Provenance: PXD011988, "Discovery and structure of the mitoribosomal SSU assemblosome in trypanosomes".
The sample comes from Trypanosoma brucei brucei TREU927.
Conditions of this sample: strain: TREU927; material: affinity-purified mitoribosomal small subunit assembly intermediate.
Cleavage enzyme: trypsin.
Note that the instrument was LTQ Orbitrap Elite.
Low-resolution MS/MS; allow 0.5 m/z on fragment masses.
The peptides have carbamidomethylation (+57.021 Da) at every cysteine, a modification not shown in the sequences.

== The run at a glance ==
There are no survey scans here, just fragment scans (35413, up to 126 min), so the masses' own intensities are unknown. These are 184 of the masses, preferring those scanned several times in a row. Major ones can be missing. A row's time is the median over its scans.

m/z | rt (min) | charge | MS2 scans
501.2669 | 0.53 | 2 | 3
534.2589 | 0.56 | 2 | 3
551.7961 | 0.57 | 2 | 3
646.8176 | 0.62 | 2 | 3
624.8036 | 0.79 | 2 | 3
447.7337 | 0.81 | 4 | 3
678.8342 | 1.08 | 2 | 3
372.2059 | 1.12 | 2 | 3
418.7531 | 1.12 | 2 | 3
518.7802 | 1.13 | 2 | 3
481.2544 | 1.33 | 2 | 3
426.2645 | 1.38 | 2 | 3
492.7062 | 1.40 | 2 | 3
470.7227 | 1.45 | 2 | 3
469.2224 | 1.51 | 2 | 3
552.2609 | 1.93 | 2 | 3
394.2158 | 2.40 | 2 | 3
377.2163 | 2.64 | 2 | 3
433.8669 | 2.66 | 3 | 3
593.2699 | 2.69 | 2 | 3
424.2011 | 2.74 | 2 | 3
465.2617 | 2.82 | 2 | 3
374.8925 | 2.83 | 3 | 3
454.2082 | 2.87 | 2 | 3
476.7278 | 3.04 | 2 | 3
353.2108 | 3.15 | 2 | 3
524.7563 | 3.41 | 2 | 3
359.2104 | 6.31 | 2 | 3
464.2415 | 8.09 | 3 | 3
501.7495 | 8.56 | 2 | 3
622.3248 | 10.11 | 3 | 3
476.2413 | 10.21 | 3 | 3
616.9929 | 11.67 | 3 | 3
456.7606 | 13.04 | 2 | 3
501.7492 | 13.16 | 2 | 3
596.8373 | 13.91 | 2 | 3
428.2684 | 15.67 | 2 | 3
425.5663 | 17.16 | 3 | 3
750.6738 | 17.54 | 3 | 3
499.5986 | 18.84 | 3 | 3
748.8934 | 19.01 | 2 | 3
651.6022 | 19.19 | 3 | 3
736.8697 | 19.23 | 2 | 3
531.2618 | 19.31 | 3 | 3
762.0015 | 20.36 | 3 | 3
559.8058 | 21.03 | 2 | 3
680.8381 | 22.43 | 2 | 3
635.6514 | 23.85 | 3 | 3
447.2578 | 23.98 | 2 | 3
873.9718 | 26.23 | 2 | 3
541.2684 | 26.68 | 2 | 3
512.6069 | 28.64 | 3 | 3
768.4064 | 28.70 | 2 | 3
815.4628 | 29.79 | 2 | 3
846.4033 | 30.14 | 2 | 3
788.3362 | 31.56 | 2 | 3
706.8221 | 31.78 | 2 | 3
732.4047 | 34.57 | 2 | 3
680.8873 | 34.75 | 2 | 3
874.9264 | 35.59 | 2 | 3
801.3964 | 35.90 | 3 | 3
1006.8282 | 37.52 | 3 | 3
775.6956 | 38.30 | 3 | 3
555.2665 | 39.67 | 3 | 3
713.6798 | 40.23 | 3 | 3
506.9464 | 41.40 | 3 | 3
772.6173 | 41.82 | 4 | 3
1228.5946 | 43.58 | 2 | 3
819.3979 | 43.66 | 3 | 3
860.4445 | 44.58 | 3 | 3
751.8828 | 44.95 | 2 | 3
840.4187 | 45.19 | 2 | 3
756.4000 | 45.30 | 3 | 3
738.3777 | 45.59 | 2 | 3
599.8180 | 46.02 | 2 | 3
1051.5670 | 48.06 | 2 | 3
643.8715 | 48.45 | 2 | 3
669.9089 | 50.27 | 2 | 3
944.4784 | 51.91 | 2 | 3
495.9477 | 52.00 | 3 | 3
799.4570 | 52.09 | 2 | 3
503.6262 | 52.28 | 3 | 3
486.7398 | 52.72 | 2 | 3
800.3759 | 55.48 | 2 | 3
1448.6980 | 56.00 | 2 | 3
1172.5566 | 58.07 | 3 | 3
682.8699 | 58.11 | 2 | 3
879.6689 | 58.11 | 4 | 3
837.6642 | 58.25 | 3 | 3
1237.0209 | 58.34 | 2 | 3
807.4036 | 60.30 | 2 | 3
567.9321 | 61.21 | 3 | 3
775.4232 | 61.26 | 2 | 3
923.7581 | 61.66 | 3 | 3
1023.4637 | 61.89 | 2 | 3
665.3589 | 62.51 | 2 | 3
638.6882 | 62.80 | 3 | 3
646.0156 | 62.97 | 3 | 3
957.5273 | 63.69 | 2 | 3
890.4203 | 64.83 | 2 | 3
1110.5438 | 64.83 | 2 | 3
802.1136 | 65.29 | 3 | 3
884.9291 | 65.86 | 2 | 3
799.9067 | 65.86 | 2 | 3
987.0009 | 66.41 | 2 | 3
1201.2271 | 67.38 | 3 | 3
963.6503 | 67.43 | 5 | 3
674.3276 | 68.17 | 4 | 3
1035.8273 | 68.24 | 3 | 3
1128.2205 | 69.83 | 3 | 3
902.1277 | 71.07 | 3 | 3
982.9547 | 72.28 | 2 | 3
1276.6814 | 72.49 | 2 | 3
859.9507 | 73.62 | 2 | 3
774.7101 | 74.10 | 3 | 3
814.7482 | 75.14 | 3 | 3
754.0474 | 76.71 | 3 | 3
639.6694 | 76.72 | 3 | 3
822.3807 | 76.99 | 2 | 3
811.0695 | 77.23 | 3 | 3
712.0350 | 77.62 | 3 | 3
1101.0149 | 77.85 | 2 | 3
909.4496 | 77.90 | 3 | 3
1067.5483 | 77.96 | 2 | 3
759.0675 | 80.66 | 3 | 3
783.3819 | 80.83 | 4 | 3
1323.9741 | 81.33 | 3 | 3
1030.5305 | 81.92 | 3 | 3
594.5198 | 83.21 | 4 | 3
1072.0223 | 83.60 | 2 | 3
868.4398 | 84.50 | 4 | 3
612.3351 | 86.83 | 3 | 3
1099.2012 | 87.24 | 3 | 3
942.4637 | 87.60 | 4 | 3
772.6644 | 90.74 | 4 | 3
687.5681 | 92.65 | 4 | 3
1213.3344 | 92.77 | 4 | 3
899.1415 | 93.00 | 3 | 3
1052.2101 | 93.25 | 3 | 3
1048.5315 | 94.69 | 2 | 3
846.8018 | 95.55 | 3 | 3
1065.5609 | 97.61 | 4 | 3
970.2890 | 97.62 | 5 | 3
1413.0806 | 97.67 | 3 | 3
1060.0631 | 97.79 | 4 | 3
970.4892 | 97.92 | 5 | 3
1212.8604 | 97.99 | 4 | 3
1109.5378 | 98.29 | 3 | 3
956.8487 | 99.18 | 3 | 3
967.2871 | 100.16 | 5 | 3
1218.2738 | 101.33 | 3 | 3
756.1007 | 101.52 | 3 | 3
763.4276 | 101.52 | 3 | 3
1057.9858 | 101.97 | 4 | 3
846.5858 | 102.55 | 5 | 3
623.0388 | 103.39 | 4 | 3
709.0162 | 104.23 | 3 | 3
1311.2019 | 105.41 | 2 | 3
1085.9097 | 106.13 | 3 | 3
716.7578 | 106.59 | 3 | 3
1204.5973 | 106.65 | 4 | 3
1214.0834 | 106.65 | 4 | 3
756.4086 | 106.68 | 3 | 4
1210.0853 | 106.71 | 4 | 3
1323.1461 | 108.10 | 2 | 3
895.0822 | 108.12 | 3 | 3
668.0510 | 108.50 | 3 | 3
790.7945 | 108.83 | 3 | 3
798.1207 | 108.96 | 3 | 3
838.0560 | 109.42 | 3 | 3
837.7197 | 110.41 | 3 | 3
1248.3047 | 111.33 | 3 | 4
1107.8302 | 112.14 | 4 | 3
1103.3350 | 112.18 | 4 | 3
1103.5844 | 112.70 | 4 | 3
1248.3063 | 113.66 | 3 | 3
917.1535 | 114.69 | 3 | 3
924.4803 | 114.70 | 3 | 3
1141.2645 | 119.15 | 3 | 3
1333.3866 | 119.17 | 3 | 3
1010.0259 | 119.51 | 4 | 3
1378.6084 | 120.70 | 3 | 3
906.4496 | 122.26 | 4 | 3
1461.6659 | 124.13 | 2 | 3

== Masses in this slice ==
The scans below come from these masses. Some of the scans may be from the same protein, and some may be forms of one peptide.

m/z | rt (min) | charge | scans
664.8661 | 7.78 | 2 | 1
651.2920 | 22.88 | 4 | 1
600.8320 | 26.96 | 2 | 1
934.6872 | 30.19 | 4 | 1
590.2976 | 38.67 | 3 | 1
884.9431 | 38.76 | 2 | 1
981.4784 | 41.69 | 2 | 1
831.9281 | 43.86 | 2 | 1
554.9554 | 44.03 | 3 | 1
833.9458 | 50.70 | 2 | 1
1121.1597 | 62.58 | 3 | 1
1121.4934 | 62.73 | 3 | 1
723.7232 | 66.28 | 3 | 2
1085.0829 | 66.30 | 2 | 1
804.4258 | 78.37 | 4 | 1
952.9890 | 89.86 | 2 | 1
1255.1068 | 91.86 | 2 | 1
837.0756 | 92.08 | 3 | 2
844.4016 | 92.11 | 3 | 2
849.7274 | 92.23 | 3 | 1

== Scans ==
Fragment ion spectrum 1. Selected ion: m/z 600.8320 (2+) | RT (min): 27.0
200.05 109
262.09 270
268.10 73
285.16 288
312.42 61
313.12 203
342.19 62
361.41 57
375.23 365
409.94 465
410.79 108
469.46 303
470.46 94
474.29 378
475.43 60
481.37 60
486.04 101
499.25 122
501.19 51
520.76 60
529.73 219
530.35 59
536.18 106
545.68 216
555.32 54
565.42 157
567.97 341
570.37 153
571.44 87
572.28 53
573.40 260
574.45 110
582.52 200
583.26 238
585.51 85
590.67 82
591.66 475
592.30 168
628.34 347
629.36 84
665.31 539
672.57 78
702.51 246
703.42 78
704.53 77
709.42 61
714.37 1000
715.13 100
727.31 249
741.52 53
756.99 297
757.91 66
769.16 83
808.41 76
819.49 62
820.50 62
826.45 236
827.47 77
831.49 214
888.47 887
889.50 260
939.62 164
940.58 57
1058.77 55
Candidate: AAGLGEEVVISR (confident, 99%)
Matched peaks: 200.05 [b3], 262.09 [y2], 285.16 [a4], 313.12 [b4], 342.19 [a5], 375.23 [y3], 474.29 [y4], 475.43 [y4 13C], 481.37 [b6-H2O], 499.25 [b6], 501.19 [y9^2+], 520.76 [y10-H2O^2+], 529.73 [y10^2+], 555.32 [y5-H2O], 565.42 [y11^2+], 573.40 [y5], 574.45 [y5 13C], 591.66 [precursor-H2O^2+], 628.34 [b7], 629.36 [b7 13C], 702.51 [y6], 703.42 [y6 13C], 709.42 [b8-H2O], 727.31 [b8], 808.41 [b9-H2O], 826.45 [b9], 827.47 [b9 13C], 831.49 [y7], 888.47 [y8], 889.50 [y8 13C], 939.62 [b10], 940.58 [b10 13C]

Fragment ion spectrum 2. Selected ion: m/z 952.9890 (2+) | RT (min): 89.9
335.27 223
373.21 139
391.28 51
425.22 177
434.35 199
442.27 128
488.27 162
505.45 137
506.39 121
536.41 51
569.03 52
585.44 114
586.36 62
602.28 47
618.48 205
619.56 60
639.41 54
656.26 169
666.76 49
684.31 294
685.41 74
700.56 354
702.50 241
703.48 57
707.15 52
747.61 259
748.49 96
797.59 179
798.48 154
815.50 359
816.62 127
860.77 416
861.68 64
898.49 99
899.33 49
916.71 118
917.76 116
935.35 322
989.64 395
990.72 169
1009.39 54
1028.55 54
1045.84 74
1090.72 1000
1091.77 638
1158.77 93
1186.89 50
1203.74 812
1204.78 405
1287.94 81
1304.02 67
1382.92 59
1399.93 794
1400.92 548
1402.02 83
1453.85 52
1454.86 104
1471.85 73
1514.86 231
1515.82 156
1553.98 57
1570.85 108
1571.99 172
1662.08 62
Candidate: ENFDPVLTELELAVGMK (confident, 99%)
Matched peaks: 335.27 [y3], 373.21 [b3-H2O], 391.28 [b3], 434.35 [y4], 488.27 [b4-H2O], 505.45 [y5], 585.44 [b5-H2O], 618.48 [y6], 619.56 [y6 13C], 684.31 [b6-H2O], 700.56 [y13^2+], 702.50 [b6], 703.48 [b6 13C], 747.61 [y7], 748.49 [y7 13C], 797.59 [b7-H2O], 815.50 [b7], 816.62 [b7 13C], 860.77 [y8], 861.68 [y8 13C], 898.49 [b8-H2O], 899.33 [b8-H2O 13C], 989.64 [y9], 990.72 [y9 13C], 1028.55 [b9-NH3], 1090.72 [y10], 1091.77 [y10 13C], 1158.77 [b10], 1186.89 [y11-NH3], 1203.74 [y11], 1204.78 [y11 13C], 1399.93 [y13], 1400.92 [y13 13C], 1453.85 [b13-H2O], 1454.86 [b13-NH3], 1471.85 [b13], 1514.86 [y14], 1515.82 [y14 13C], 1553.98 [b14-NH3], 1570.85 [b14], 1662.08 [y15]

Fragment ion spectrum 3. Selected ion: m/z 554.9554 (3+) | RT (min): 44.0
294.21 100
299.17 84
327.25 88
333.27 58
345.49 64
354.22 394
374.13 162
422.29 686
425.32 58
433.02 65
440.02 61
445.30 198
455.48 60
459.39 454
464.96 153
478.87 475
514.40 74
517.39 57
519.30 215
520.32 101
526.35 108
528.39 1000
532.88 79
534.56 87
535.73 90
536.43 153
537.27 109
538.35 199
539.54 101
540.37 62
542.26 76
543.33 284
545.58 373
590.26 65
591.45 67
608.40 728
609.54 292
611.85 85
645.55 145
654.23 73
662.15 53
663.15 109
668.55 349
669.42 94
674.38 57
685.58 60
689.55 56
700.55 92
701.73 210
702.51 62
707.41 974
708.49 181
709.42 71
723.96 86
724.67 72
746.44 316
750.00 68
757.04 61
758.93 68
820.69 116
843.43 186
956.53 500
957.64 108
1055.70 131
Candidate: RLDMDDPIVYAINK (confident, 99%)
Matched peaks: 354.22 [y6^2+], 374.13 [y3 or b6^2+], 422.29 [b7^2+], 445.30 [y4], 459.39 [y8^2+], 478.87 [b8^2+], 519.30 [b9-H2O^2+], 528.39 [b9^2+], 591.45 [y5-NH3], 608.40 [y5], 609.54 [y5 13C], 645.55 [b11^2+], 701.73 [b12^2+], 707.41 [y6], 708.49 [y6 13C], 746.44 [b6], 750.00 [b13-H2O^2+], 758.93 [b13^2+], 820.69 [y7], 843.43 [b7], 956.53 [b8], 957.64 [b8 13C], 1055.70 [b9]

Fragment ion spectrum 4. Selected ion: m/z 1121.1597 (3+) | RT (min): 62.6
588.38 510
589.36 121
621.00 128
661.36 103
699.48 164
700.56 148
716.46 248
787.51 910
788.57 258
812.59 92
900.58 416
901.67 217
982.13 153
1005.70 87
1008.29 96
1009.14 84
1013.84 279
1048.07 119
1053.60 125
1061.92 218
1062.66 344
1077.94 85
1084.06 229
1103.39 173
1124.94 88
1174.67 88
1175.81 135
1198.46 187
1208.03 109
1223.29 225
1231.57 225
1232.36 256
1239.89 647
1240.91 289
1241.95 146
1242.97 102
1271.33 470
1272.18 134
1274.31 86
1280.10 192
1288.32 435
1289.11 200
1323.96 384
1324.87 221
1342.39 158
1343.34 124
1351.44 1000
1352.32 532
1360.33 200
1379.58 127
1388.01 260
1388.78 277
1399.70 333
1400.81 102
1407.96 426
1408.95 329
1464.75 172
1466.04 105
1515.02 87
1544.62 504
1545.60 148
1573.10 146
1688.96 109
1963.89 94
Candidate: NCCLLCFDSEHTYFDCPELIAQPTTAAK (probable, 90%)
Matched peaks: 588.38 [y6], 589.36 [y6 13C], 661.36 [b5], 699.48 [y7-NH3], 716.46 [y7], 787.51 [y8], 788.57 [y8 13C], 900.58 [y9], 901.67 [y9 13C], 982.13 [b15^2+], 1061.92 [b16^2+], 1231.57 [b19^2+], 1239.89 [y12], 1240.91 [y12 13C], 1271.33 [y22^2+], 1288.32 [b20^2+], 1323.96 [b21^2+], 1342.39 [y23-H2O^2+], 1351.44 [y23^2+], 1388.01 [b22^2+], 1399.70 [y13], 1400.81 [y13 13C], 1407.96 [y24^2+], 1544.62 [y26^2+], 1573.10 [b26^2+]

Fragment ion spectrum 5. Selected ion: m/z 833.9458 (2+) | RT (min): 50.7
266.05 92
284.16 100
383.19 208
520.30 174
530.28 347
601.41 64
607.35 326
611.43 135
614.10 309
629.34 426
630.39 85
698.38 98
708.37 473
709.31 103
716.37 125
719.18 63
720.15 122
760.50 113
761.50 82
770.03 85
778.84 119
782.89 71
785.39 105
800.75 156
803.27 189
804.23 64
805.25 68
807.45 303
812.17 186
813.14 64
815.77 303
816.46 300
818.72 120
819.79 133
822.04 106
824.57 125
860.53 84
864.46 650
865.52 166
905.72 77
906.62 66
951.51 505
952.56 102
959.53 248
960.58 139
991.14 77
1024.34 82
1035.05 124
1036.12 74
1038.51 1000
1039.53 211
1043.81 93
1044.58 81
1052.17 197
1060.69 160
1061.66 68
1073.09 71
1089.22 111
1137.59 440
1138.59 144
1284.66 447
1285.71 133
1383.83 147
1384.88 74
Candidate: SPVVFVSSGVTSTMLR (confident, 99%)
Matched peaks: 266.05 [b3-H2O], 284.16 [b3], 383.19 [b4], 520.30 [y4], 530.28 [b5], 601.41 [a6], 607.35 [y5], 611.43 [b6-H2O], 629.34 [b6], 630.39 [b6 13C], 698.38 [b7-H2O], 708.37 [y6], 709.31 [y6 13C], 716.37 [b7], 785.39 [b8-H2O], 807.45 [y7], 860.53 [b9], 864.46 [y8], 865.52 [y8 13C], 951.51 [y9], 952.56 [y9 13C], 959.53 [b10], 960.58 [b10 13C], 1038.51 [y10], 1039.53 [y10 13C], 1060.69 [b11], 1061.66 [b11 13C], 1137.59 [y11], 1138.59 [y11 13C], 1284.66 [y12], 1285.71 [y12 13C], 1383.83 [y13], 1384.88 [y13 13C]

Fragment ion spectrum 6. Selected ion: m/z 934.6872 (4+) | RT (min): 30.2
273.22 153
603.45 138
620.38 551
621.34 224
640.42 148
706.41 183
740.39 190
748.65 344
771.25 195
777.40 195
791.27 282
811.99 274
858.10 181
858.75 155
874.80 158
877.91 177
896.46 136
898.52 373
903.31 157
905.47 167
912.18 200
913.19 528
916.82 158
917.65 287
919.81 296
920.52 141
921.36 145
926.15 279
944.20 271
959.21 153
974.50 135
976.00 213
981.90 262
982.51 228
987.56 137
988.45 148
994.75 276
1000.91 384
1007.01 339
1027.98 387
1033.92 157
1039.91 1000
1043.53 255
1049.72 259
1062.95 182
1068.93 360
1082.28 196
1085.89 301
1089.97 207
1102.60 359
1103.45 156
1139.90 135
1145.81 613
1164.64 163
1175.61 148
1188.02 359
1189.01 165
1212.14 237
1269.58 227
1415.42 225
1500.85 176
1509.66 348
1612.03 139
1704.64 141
Candidate: TLSHNHVDGSGSSQTSLSSSLSASDESSTLGVSTEGAR (likely, 70%)
Matched peaks: 620.38 [y6], 621.34 [y6 13C], 640.42 [b13^2+], 748.65 [y15^2+], 858.10 [b26^3+], 898.52 [b18^2+], 987.56 [b30^3+], 1039.91 [b32^3+], 1068.93 [b33^3+], 1085.89 [b22^2+], 1102.60 [b34^3+], 1145.81 [y35^3+], 1164.64 [y12 or b24^2+], 1188.02 [b37^3+], 1509.66 [b31^2+]

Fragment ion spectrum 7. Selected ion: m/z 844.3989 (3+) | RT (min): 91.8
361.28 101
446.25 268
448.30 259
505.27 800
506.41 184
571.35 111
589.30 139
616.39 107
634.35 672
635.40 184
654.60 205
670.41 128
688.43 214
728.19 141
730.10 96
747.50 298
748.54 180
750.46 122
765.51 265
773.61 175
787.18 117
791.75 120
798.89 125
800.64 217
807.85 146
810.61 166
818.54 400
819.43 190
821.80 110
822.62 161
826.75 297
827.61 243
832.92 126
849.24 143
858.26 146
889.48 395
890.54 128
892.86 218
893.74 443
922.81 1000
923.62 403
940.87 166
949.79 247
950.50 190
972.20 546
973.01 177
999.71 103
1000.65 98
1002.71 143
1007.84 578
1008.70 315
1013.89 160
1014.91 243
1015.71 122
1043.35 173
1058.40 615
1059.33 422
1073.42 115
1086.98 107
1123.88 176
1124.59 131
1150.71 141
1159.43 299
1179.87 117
Candidate: DVAMTAVFNQFPDALAALEGSEGR with a sodium ion in place of a proton (+21.982 Da); the site is not settled (probable, 90%)
Matched peaks: 361.28 [y3], 448.30 [y4], 505.27 [y5], 506.41 [y5 13C], 571.35 [b6-H2O], 589.30 [b6], 616.39 [y6-H2O], 634.35 [y6], 635.40 [y6 13C], 654.60 [y13^2+], 670.41 [b7-H2O], 688.43 [b7], 728.19 [y14^2+], 730.10 [b13^2+], 747.50 [y7], 748.54 [y7 13C], 765.51 [b14^2+], 818.54 [y8], 819.43 [y8 13C], 849.24 [y16^2+], 889.48 [y9], 890.54 [y9 13C], 922.81 [y17^2+], 949.79 [b18^2+], 972.20 [y18^2+], 1002.71 [y10], 1007.84 [y19^2+], 1058.40 [y20^2+], 1123.88 [y21^2+], 1159.43 [y22^2+]

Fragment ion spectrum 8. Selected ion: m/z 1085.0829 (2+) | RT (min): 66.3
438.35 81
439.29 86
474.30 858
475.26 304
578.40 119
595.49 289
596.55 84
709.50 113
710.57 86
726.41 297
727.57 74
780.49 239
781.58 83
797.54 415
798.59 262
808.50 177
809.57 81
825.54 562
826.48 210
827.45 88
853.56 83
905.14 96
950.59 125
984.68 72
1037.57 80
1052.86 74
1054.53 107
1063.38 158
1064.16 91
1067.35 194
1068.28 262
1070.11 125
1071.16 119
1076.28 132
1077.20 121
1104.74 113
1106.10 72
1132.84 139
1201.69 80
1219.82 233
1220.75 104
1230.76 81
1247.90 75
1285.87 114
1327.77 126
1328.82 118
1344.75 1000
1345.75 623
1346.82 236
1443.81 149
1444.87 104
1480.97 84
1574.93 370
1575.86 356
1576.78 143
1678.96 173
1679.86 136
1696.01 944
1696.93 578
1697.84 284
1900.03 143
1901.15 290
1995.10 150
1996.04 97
Candidate: RLPVEMVPPISPYTDLWR (confident, 99%)
Matched peaks: 438.35 [a4], 474.30 [y3], 475.26 [y3 13C], 578.40 [b5-NH3], 595.49 [b5], 596.55 [b5 13C], 709.50 [b6-NH3], 726.41 [b6], 727.57 [b6 13C], 797.54 [a7], 808.50 [b7-NH3], 809.57 [b7-NH3 13C], 825.54 [b7], 826.48 [b7 13C], 853.56 [y6], 905.14 [b16^2+], 950.59 [y7], 1037.57 [y8], 1076.28 [precursor-H2O^2+], 1104.74 [a10], 1132.84 [b10], 1201.69 [b11-H2O], 1219.82 [b11], 1220.75 [b11 13C], 1230.76 [y10-NH3], 1247.90 [y10], 1327.77 [y11-NH3], 1328.82 [y11-NH3 13C], 1344.75 [y11], 1345.75 [y11 13C], 1443.81 [y12], 1444.87 [y12 13C], 1574.93 [y13], 1575.86 [y13 13C], 1678.96 [b15-NH3], 1679.86 [b15-NH3 13C], 1696.01 [b15], 1696.93 [b15 13C], 1900.03 [y16], 1995.10 [b17], 1996.04 [b17 13C]

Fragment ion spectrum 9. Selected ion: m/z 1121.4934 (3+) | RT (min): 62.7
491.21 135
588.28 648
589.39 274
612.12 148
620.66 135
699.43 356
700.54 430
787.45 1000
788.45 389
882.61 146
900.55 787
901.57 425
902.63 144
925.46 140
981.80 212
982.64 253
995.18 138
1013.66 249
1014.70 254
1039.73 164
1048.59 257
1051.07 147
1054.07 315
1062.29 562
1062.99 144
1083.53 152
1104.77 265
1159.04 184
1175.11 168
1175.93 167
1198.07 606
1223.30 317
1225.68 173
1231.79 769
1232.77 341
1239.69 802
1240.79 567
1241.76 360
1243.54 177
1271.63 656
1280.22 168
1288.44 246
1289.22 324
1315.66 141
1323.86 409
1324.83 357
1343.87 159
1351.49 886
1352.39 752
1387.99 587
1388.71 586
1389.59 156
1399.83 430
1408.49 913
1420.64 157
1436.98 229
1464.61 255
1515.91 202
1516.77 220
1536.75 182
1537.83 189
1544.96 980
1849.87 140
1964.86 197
Candidate: unassigned

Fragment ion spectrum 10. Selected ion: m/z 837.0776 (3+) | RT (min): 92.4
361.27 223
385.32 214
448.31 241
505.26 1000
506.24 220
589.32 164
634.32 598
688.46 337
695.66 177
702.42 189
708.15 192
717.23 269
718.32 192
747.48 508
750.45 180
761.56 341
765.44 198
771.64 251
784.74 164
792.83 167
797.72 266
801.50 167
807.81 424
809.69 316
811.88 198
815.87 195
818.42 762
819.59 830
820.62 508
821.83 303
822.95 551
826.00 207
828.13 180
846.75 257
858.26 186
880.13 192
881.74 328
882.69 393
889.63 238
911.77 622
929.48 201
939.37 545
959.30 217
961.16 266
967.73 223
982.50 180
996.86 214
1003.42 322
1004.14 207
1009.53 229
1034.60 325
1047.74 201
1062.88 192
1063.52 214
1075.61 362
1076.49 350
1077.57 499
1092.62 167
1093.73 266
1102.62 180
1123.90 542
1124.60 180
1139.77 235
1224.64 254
Against scan 7, this peptide measures about 21.96 Da lighter. The peaks in common include scan 7's b6, b7, y3, y4, y5, y6, y7 and y8. Shifted by that mass, divided by the ion's charge: scan 7's y14^2+ to 717.23, y17^2+ to 911.77, y18^2+ to 961.16, y19^2+ to 996.86.
Candidate: DVAMTAVFNQFPDALAALEGSEGR (probable, 90%)
Matched peaks: 361.27 [y3], 448.31 [y4], 505.26 [y5], 506.24 [y5 13C], 589.32 [b6], 634.32 [y6], 688.46 [b7], 717.23 [y14^2+], 747.48 [y7], 818.42 [y8], 846.75 [b16^2+], 911.77 [y17^2+], 929.48 [b18-H2O^2+], 961.16 [y18^2+], 996.86 [y19^2+], 1003.42 [b19^2+], 1077.57 [b10], 1139.77 [b22^2+], 1224.64 [b11]

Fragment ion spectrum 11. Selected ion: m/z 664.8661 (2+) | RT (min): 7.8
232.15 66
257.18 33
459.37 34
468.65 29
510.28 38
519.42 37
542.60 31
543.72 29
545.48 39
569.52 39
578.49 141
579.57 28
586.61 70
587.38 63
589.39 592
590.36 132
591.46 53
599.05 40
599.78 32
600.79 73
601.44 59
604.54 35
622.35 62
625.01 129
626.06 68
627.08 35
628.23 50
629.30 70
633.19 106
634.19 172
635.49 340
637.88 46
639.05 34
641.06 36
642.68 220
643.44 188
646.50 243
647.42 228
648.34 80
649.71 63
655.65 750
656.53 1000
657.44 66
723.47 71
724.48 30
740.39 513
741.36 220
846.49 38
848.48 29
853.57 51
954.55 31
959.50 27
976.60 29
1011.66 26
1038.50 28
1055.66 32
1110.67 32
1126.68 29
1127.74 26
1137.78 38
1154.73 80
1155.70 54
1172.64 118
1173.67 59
Candidate: RPVQSGDITTVR (confident, 99%)
Matched peaks: 257.18 [y2-NH3], 459.37 [y4-NH3], 589.39 [y5], 590.36 [y5 13C], 655.65 [precursor-H2O^2+], 740.39 [b7], 741.36 [b7 13C], 848.48 [y8], 853.57 [b8], 954.55 [b9], 959.50 [y9-NH3], 976.60 [y9], 1038.50 [b10-NH3], 1055.66 [b10], 1126.68 [a11], 1172.64 [y11], 1173.67 [y11 13C]

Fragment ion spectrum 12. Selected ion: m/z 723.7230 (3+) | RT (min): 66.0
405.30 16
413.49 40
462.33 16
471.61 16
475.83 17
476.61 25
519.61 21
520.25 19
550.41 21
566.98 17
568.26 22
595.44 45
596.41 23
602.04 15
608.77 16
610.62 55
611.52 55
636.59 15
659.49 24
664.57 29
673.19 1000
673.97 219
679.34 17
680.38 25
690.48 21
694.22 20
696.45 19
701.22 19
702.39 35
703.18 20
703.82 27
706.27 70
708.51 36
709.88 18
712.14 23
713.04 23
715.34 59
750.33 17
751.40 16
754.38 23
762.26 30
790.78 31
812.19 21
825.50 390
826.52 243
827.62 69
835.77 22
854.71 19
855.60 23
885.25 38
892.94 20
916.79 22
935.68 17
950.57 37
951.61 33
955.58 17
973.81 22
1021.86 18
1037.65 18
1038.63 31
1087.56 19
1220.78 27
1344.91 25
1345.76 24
The same neutral mass as scan 8, in a different charge state and at about the same time. Shared peaks include that scan's b5, b7 and y11.
Candidate: RLPVEMVPPISPYTDLWR (probable, 90%)
Matched peaks: 413.49 [b7^2+], 595.44 [b5], 596.41 [b5 13C], 610.62 [b11^2+], 673.19 [y11^2+], 690.48 [y5], 708.51 [b6-H2O], 825.50 [b7], 826.52 [b7 13C], 1344.91 [y11], 1345.76 [y11 13C]

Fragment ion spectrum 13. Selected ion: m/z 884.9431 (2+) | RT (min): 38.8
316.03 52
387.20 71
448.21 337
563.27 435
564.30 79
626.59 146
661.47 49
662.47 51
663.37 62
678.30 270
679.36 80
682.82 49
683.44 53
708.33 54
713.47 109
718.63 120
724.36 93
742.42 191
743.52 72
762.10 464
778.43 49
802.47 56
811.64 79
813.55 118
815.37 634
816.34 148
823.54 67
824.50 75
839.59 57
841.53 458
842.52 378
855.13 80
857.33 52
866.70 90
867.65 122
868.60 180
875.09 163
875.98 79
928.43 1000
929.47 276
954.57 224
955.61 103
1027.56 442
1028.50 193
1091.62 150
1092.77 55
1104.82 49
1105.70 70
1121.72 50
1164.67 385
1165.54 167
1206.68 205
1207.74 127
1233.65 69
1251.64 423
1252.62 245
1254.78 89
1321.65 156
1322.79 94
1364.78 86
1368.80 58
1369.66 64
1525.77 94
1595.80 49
Candidate: FVSALSHVLHDDLCR (confident, 99%)
Matched peaks: 387.20 [b4-H2O], 448.21 [y3], 563.27 [y4], 564.30 [y4 13C], 626.59 [y10^2+], 678.30 [y5], 679.36 [y5 13C], 682.82 [y11^2+], 718.63 [y12^2+], 724.36 [b7-H2O], 742.42 [b7], 743.52 [b7 13C], 762.10 [y13^2+], 802.47 [y14-H2O^2+], 811.64 [y14^2+], 815.37 [y6], 816.34 [y6 13C], 823.54 [b8-H2O], 824.50 [b8-NH3], 841.53 [b8], 928.43 [y7], 929.47 [y7 13C], 954.57 [b9], 955.61 [b9 13C], 1027.56 [y8], 1028.50 [y8 13C], 1091.62 [b10], 1092.77 [b10 13C], 1164.67 [y9], 1165.54 [y9 13C], 1206.68 [b11], 1207.74 [b11 13C], 1233.65 [y10-H2O], 1251.64 [y10], 1252.62 [y10 13C], 1321.65 [b12], 1322.79 [b12 13C], 1364.78 [y11]

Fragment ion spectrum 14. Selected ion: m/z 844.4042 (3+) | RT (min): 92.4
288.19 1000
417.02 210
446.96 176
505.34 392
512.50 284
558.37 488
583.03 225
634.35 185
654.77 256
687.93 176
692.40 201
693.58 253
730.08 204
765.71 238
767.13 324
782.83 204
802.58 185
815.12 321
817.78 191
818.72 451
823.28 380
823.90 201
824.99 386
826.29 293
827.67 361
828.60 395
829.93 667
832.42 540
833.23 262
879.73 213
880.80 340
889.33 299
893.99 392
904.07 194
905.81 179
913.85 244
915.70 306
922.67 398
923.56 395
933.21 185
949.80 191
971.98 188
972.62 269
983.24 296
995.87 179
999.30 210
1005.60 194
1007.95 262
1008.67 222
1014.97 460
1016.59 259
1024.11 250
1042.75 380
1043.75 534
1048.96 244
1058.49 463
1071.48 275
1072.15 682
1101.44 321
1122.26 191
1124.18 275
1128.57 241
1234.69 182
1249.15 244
Candidate: unassigned

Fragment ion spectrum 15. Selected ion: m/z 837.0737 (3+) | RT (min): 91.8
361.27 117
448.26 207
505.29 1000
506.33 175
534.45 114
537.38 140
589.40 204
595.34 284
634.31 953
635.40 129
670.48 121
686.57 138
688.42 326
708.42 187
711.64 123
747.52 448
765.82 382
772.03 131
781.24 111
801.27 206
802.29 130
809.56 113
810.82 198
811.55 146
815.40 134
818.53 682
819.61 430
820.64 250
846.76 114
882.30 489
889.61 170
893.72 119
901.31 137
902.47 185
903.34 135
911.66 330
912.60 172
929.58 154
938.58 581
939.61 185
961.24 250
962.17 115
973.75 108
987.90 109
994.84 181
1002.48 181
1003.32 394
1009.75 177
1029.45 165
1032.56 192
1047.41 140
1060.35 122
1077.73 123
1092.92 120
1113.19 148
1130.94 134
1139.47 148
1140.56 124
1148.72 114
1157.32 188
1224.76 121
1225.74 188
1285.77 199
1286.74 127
The same precursor as scan 10. Recurring here: that scan's y3, y4, y5, y6, y7, y8, y17^2+ and y18^2+.
Candidate: DVAMTAVFNQFPDALAALEGSEGR (confident, 99%)
Matched peaks: 361.27 [y3], 448.26 [y4], 505.29 [y5], 506.33 [y5 13C], 537.38 [y11^2+], 589.40 [b6], 634.31 [y6], 635.40 [y6 13C], 688.42 [b7], 747.52 [y7], 781.24 [y15^2+], 818.53 [y8], 819.61 [y8 13C], 846.76 [b16^2+], 882.30 [b17^2+], 889.61 [y9], 911.66 [y17^2+], 929.58 [b18-H2O^2+], 938.58 [b18^2+], 961.24 [y18^2+], 1002.48 [y10], 1003.32 [b19^2+], 1047.41 [y20^2+], 1077.73 [b10], 1224.76 [b11], 1285.77 [y13], 1286.74 [y13 13C]

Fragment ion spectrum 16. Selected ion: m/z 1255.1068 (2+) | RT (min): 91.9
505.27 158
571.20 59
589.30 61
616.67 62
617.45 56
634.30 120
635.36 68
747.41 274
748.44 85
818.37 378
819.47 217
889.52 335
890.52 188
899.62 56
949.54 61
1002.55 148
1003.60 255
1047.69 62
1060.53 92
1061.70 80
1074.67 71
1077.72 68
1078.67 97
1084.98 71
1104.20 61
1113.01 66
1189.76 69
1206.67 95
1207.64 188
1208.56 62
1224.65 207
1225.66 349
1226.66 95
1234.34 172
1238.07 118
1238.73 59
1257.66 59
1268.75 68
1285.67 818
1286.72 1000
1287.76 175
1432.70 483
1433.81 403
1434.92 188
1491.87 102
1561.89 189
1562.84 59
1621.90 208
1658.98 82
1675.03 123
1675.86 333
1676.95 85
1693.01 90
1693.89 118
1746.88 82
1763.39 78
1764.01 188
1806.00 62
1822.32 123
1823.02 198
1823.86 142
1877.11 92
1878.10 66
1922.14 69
The same neutral mass as scan 15, in a different charge state and at about the same time. The peaks in common include that scan's b11, y5, y6, y7, y8, y9, y10 and y13.
Candidate: DVAMTAVFNQFPDALAALEGSEGR (confident, 99%)
Matched peaks: 505.27 [y5], 571.20 [b6-H2O], 589.30 [b6], 634.30 [y6], 747.41 [y7], 748.44 [y7 13C], 818.37 [y8], 819.47 [y8 13C], 889.52 [y9], 890.52 [y9 13C], 949.54 [b9], 1002.55 [y10], 1060.53 [b10-NH3], 1077.72 [b10], 1206.67 [b11-H2O], 1207.64 [b11-NH3], 1208.56 [b11-NH3 13C], 1224.65 [b11], 1268.75 [y13-NH3], 1285.67 [y13], 1432.70 [y14], 1433.81 [y14 13C], 1675.03 [y16]

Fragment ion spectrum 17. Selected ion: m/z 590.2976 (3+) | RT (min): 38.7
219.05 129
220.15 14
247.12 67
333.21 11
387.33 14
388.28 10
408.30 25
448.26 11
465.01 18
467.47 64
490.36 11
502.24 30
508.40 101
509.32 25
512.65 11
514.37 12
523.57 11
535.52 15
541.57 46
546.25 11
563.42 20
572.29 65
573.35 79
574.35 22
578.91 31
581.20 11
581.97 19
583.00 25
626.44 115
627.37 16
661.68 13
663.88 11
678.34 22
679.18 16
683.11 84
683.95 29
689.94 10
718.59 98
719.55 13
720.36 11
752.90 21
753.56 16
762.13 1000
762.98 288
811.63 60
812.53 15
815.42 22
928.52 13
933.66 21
Same neutral mass as scan 13, in a different charge state and at about the same time. The peaks in common include scan 13's y4, y5, y6, y10^2+, y11^2+, y12^2+, y13^2+ and y14^2+.
Candidate: FVSALSHVLHDDLCR (confident, 99%)
Matched peaks: 219.05 [a2], 247.12 [b2], 408.30 [y6^2+], 508.40 [y13^3+], 541.57 [y14^3+], 563.42 [y4], 583.00 [y9^2+], 626.44 [y10^2+], 678.34 [y5], 683.11 [y11^2+], 718.59 [y12^2+], 752.90 [y13-H2O^2+], 762.13 [y13^2+], 811.63 [y14^2+], 815.42 [y6]

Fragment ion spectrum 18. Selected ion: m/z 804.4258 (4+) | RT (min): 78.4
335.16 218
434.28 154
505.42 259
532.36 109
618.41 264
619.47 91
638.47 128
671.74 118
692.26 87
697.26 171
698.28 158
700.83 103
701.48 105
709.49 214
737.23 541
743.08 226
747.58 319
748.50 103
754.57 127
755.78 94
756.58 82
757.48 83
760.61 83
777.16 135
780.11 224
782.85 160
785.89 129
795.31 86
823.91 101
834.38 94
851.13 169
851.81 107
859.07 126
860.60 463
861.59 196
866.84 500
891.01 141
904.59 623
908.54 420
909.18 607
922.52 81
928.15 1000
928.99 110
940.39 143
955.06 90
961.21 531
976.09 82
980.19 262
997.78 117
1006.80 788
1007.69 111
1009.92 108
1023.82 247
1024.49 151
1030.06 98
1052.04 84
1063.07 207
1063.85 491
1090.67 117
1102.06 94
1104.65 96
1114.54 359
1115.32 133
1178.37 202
Relative to scan 2, this peptide measures about 1309.71 Da heavier. The peaks in common include that scan's y4, y5, y6, y7, y8 and y10.
Candidate: RPVQSGDITTVRENFDPVLTELELAVGMK (confident, 99%)
Matched peaks: 434.28 [y4], 505.42 [y5], 618.41 [y6], 619.47 [y6 13C], 747.58 [y7], 748.50 [y7 13C], 851.13 [b15^2+], 860.60 [y8], 861.59 [y8 13C], 866.84 [b23^3+], 904.59 [b24^3+], 908.54 [b16^2+], 928.15 [b25^3+], 961.21 [b26^3+], 997.78 [b18-H2O^2+], 1006.80 [b18^2+], 1063.07 [b19^2+], 1090.67 [y10], 1178.37 [b21^2+]

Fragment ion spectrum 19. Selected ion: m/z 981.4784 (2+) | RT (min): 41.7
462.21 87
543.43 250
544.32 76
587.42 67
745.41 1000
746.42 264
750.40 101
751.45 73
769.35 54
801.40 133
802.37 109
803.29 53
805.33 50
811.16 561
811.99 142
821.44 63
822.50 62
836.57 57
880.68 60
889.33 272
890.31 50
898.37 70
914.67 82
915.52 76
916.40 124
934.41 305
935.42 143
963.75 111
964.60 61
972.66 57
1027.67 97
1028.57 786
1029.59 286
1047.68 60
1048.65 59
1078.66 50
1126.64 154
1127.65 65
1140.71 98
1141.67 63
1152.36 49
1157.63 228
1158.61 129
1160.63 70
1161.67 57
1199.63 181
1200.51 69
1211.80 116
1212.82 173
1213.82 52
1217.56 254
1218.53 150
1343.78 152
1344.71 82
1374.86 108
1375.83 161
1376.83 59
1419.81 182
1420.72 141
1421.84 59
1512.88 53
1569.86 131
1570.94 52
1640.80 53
Candidate: MAESSLGEEPSVPSVSLSR (probable, 90%)
Matched peaks: 462.21 [y4], 543.43 [y5-H2O], 745.41 [y7], 746.42 [y7 13C], 805.33 [b8], 880.68 [y17^2+], 916.40 [b9-H2O], 934.41 [b9], 935.42 [b9 13C], 972.66 [precursor-H2O^2+], 1028.57 [y10], 1029.59 [y10 13C], 1157.63 [y11], 1158.61 [y11 13C], 1199.63 [b12-H2O], 1200.51 [b12-H2O 13C], 1217.56 [b12], 1218.53 [b12 13C], 1343.78 [y13], 1344.71 [y13 13C]

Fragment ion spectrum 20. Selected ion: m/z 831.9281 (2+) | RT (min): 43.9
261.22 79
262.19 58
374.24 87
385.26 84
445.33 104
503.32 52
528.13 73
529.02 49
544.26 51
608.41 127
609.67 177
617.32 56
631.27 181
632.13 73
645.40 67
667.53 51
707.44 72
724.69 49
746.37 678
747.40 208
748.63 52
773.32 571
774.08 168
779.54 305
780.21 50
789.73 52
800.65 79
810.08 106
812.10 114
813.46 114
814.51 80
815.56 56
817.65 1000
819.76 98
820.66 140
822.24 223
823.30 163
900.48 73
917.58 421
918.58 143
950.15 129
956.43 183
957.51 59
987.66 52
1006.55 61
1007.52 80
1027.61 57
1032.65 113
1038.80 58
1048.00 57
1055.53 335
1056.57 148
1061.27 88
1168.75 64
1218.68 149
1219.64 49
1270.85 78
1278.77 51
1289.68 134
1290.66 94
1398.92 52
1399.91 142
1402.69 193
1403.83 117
The same neutral mass as scan 3, in a different charge state and at about the same time. Shared peaks include scan 3's b6, b8, b9, b11^2+, y4, y5, y6 and y7.
Candidate: RLDMDDPIVYAINK (confident, 99%)
Matched peaks: 261.22 [y2], 374.24 [y3], 385.26 [b3], 445.33 [y4], 608.41 [y5], 631.27 [b5], 632.13 [b5 13C], 645.40 [b11^2+], 707.44 [y6], 746.37 [b6], 747.40 [b6 13C], 820.66 [y7], 900.48 [y8-NH3], 917.58 [y8], 918.58 [y8 13C], 956.43 [b8], 957.51 [b8 13C], 1027.61 [a9], 1032.65 [y9], 1055.53 [b9], 1056.57 [b9 13C], 1218.68 [b10], 1219.64 [b10 13C], 1278.77 [y11], 1289.68 [b11], 1290.66 [b11 13C], 1402.69 [b12], 1403.83 [b12 13C]

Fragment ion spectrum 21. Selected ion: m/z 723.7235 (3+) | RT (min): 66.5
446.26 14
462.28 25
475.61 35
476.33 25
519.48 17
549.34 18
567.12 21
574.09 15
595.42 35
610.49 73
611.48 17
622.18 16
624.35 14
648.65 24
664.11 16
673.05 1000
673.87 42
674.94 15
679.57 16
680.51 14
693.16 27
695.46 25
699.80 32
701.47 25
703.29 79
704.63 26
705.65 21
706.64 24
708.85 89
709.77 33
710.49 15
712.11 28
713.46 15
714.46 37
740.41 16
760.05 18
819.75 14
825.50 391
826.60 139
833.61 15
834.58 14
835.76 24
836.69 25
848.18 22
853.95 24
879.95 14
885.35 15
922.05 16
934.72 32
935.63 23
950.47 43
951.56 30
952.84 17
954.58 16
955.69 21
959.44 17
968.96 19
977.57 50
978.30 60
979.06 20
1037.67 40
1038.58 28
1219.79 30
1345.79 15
Same precursor as scan 12. The peaks in common include that scan's b5, b7, b11^2+ and y11^2+.
Candidate: RLPVEMVPPISPYTDLWR (probable, 90%)
Matched peaks: 595.42 [b5], 610.49 [b11^2+], 673.05 [y11^2+], 825.50 [b7], 826.60 [b7 13C], 1037.67 [y8], 1038.58 [y8 13C], 1219.79 [b11]

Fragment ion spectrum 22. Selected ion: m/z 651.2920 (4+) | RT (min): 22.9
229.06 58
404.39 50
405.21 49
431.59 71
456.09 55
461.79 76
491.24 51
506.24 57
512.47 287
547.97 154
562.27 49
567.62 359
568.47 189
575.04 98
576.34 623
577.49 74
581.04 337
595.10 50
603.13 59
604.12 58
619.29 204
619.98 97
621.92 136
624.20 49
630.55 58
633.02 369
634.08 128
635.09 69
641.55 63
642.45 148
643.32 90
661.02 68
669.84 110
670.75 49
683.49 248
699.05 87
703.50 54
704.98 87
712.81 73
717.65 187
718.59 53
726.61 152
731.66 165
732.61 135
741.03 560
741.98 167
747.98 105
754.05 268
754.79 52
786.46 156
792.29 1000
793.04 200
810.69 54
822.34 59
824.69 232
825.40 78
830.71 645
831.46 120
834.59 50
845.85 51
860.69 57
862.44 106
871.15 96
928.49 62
Candidate: IDDFQKDPYDTLQTDGDEHGHR (confident, 99%)
Matched peaks: 229.06 [b2], 461.79 [y8^2+], 491.24 [b4], 506.24 [y4], 512.47 [y9^2+], 576.34 [y10^2+], 581.04 [y15^3+], 619.29 [b5 or b10^2+], 633.02 [y11^2+], 669.84 [b11^2+], 683.49 [y12^2+], 704.98 [y18^3+], 726.61 [b12^2+], 741.03 [y13^2+], 754.05 [y19^3+], 792.29 [y20^3+], 822.34 [y14^2+], 830.71 [y21^3+], 862.44 [b7], 871.15 [y15^2+], 928.49 [y16^2+]

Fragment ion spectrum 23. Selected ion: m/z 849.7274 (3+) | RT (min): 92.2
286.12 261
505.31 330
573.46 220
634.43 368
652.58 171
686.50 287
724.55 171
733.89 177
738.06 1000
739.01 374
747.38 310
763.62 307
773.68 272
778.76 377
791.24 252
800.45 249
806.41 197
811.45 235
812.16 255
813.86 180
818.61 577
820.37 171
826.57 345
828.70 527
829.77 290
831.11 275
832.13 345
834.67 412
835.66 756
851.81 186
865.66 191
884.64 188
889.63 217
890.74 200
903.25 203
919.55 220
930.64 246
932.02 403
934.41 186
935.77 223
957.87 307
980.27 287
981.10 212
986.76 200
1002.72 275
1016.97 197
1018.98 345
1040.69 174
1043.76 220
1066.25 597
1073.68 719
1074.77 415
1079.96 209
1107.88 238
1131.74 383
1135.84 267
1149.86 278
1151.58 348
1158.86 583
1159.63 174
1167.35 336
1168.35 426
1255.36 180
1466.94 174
Compared with scan 10, this peptide measures about 37.95 Da heavier. The peaks in common include that scan's y5, y6, y7 and y8. Shifted by that mass, divided by the ion's charge: that scan's b16^2+ to 865.66, b22^2+ to 1158.86, y17^2+ to 930.64, y18^2+ to 980.27.
Candidate: DVAMTAVFNQFPDALAALEGSEGR and a potassium ion in place of a proton (+37.956 Da), position not fixed by the fragments (probable, 90%)
Matched peaks: 286.12 [b3], 505.31 [y5], 634.43 [y6], 652.58 [b12-H2O^2+], 738.06 [b13^2+], 747.38 [y7], 773.68 [b14^2+], 818.61 [y8], 835.66 [b8], 865.66 [b16^2+], 889.63 [y9], 930.64 [y17^2+], 957.87 [b18^2+], 980.27 [y18^2+], 1002.72 [y10], 1066.25 [y20^2+], 1073.68 [y11], 1074.77 [y11 13C], 1131.74 [y21^2+], 1149.86 [b22-H2O^2+], 1158.86 [b22^2+], 1167.35 [y22^2+]

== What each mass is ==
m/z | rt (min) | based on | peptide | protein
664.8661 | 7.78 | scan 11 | RPVQSGDITTVR | Tb07.27E10.570
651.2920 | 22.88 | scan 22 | IDDFQKDPYDTLQTDGDEHGHR | Tb07.27E10.570
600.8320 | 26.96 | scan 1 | AAGLGEEVVISR | Tb07.27E10.570
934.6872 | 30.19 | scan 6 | TLSHNHVDGSGSSQTSLSSSLSASDESSTLGVSTEGAR (uncertain) | Tb07.27E10.570, if the peptide is right
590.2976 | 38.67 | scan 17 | FVSALSHVLHDDLCR | Tb07.27E10.570
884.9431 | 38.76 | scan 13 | FVSALSHVLHDDLCR | Tb07.27E10.570
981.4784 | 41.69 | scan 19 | MAESSLGEEPSVPSVSLSR | Tb07.27E10.570
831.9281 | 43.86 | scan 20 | RLDMDDPIVYAINK | Tb07.27E10.570
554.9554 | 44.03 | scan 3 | RLDMDDPIVYAINK | Tb07.27E10.570
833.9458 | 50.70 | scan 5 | SPVVFVSSGVTSTMLR | Tb07.27E10.570
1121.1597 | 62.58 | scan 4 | NCCLLCFDSEHTYFDCPELIAQPTTAAK | Tb07.27E10.570
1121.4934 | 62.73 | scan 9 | unknown | -
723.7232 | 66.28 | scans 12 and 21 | RLPVEMVPPISPYTDLWR | Tb07.27E10.570
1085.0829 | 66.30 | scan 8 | RLPVEMVPPISPYTDLWR | Tb07.27E10.570
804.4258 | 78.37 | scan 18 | RPVQSGDITTVRENFDPVLTELELAVGMK | Tb07.27E10.570
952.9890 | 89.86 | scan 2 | ENFDPVLTELELAVGMK | Tb07.27E10.570
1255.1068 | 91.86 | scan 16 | DVAMTAVFNQFPDALAALEGSEGR | Tb07.27E10.570
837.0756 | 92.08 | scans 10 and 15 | DVAMTAVFNQFPDALAALEGSEGR | Tb07.27E10.570
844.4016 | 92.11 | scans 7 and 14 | DVAMTAVFNQFPDALAALEGSEGR with a sodium ion in place of a proton (+21.982 Da); the site is not settled | Tb07.27E10.570
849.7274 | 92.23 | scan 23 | DVAMTAVFNQFPDALAALEGSEGR and a potassium ion in place of a proton (+37.956 Da), position not fixed by the fragments | Tb07.27E10.570

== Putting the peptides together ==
- Scans 1, 2, 3, 4, 5, 7, 8, 10, 11, 12, 13, 15, 16, 17, 18, 19, 20, 21, 22 and 23: 12 peptides of Uncharacterized protein (Tb07.27E10.570, Q57ZG1). These scans cover residues 1298-1319, 1337-1350, 1371-1386, 1442-1469, 1540-1569, 1599-1613, 1792-1815 and 1850-1897 of its 2068 residues. Scan 6 may belong here too.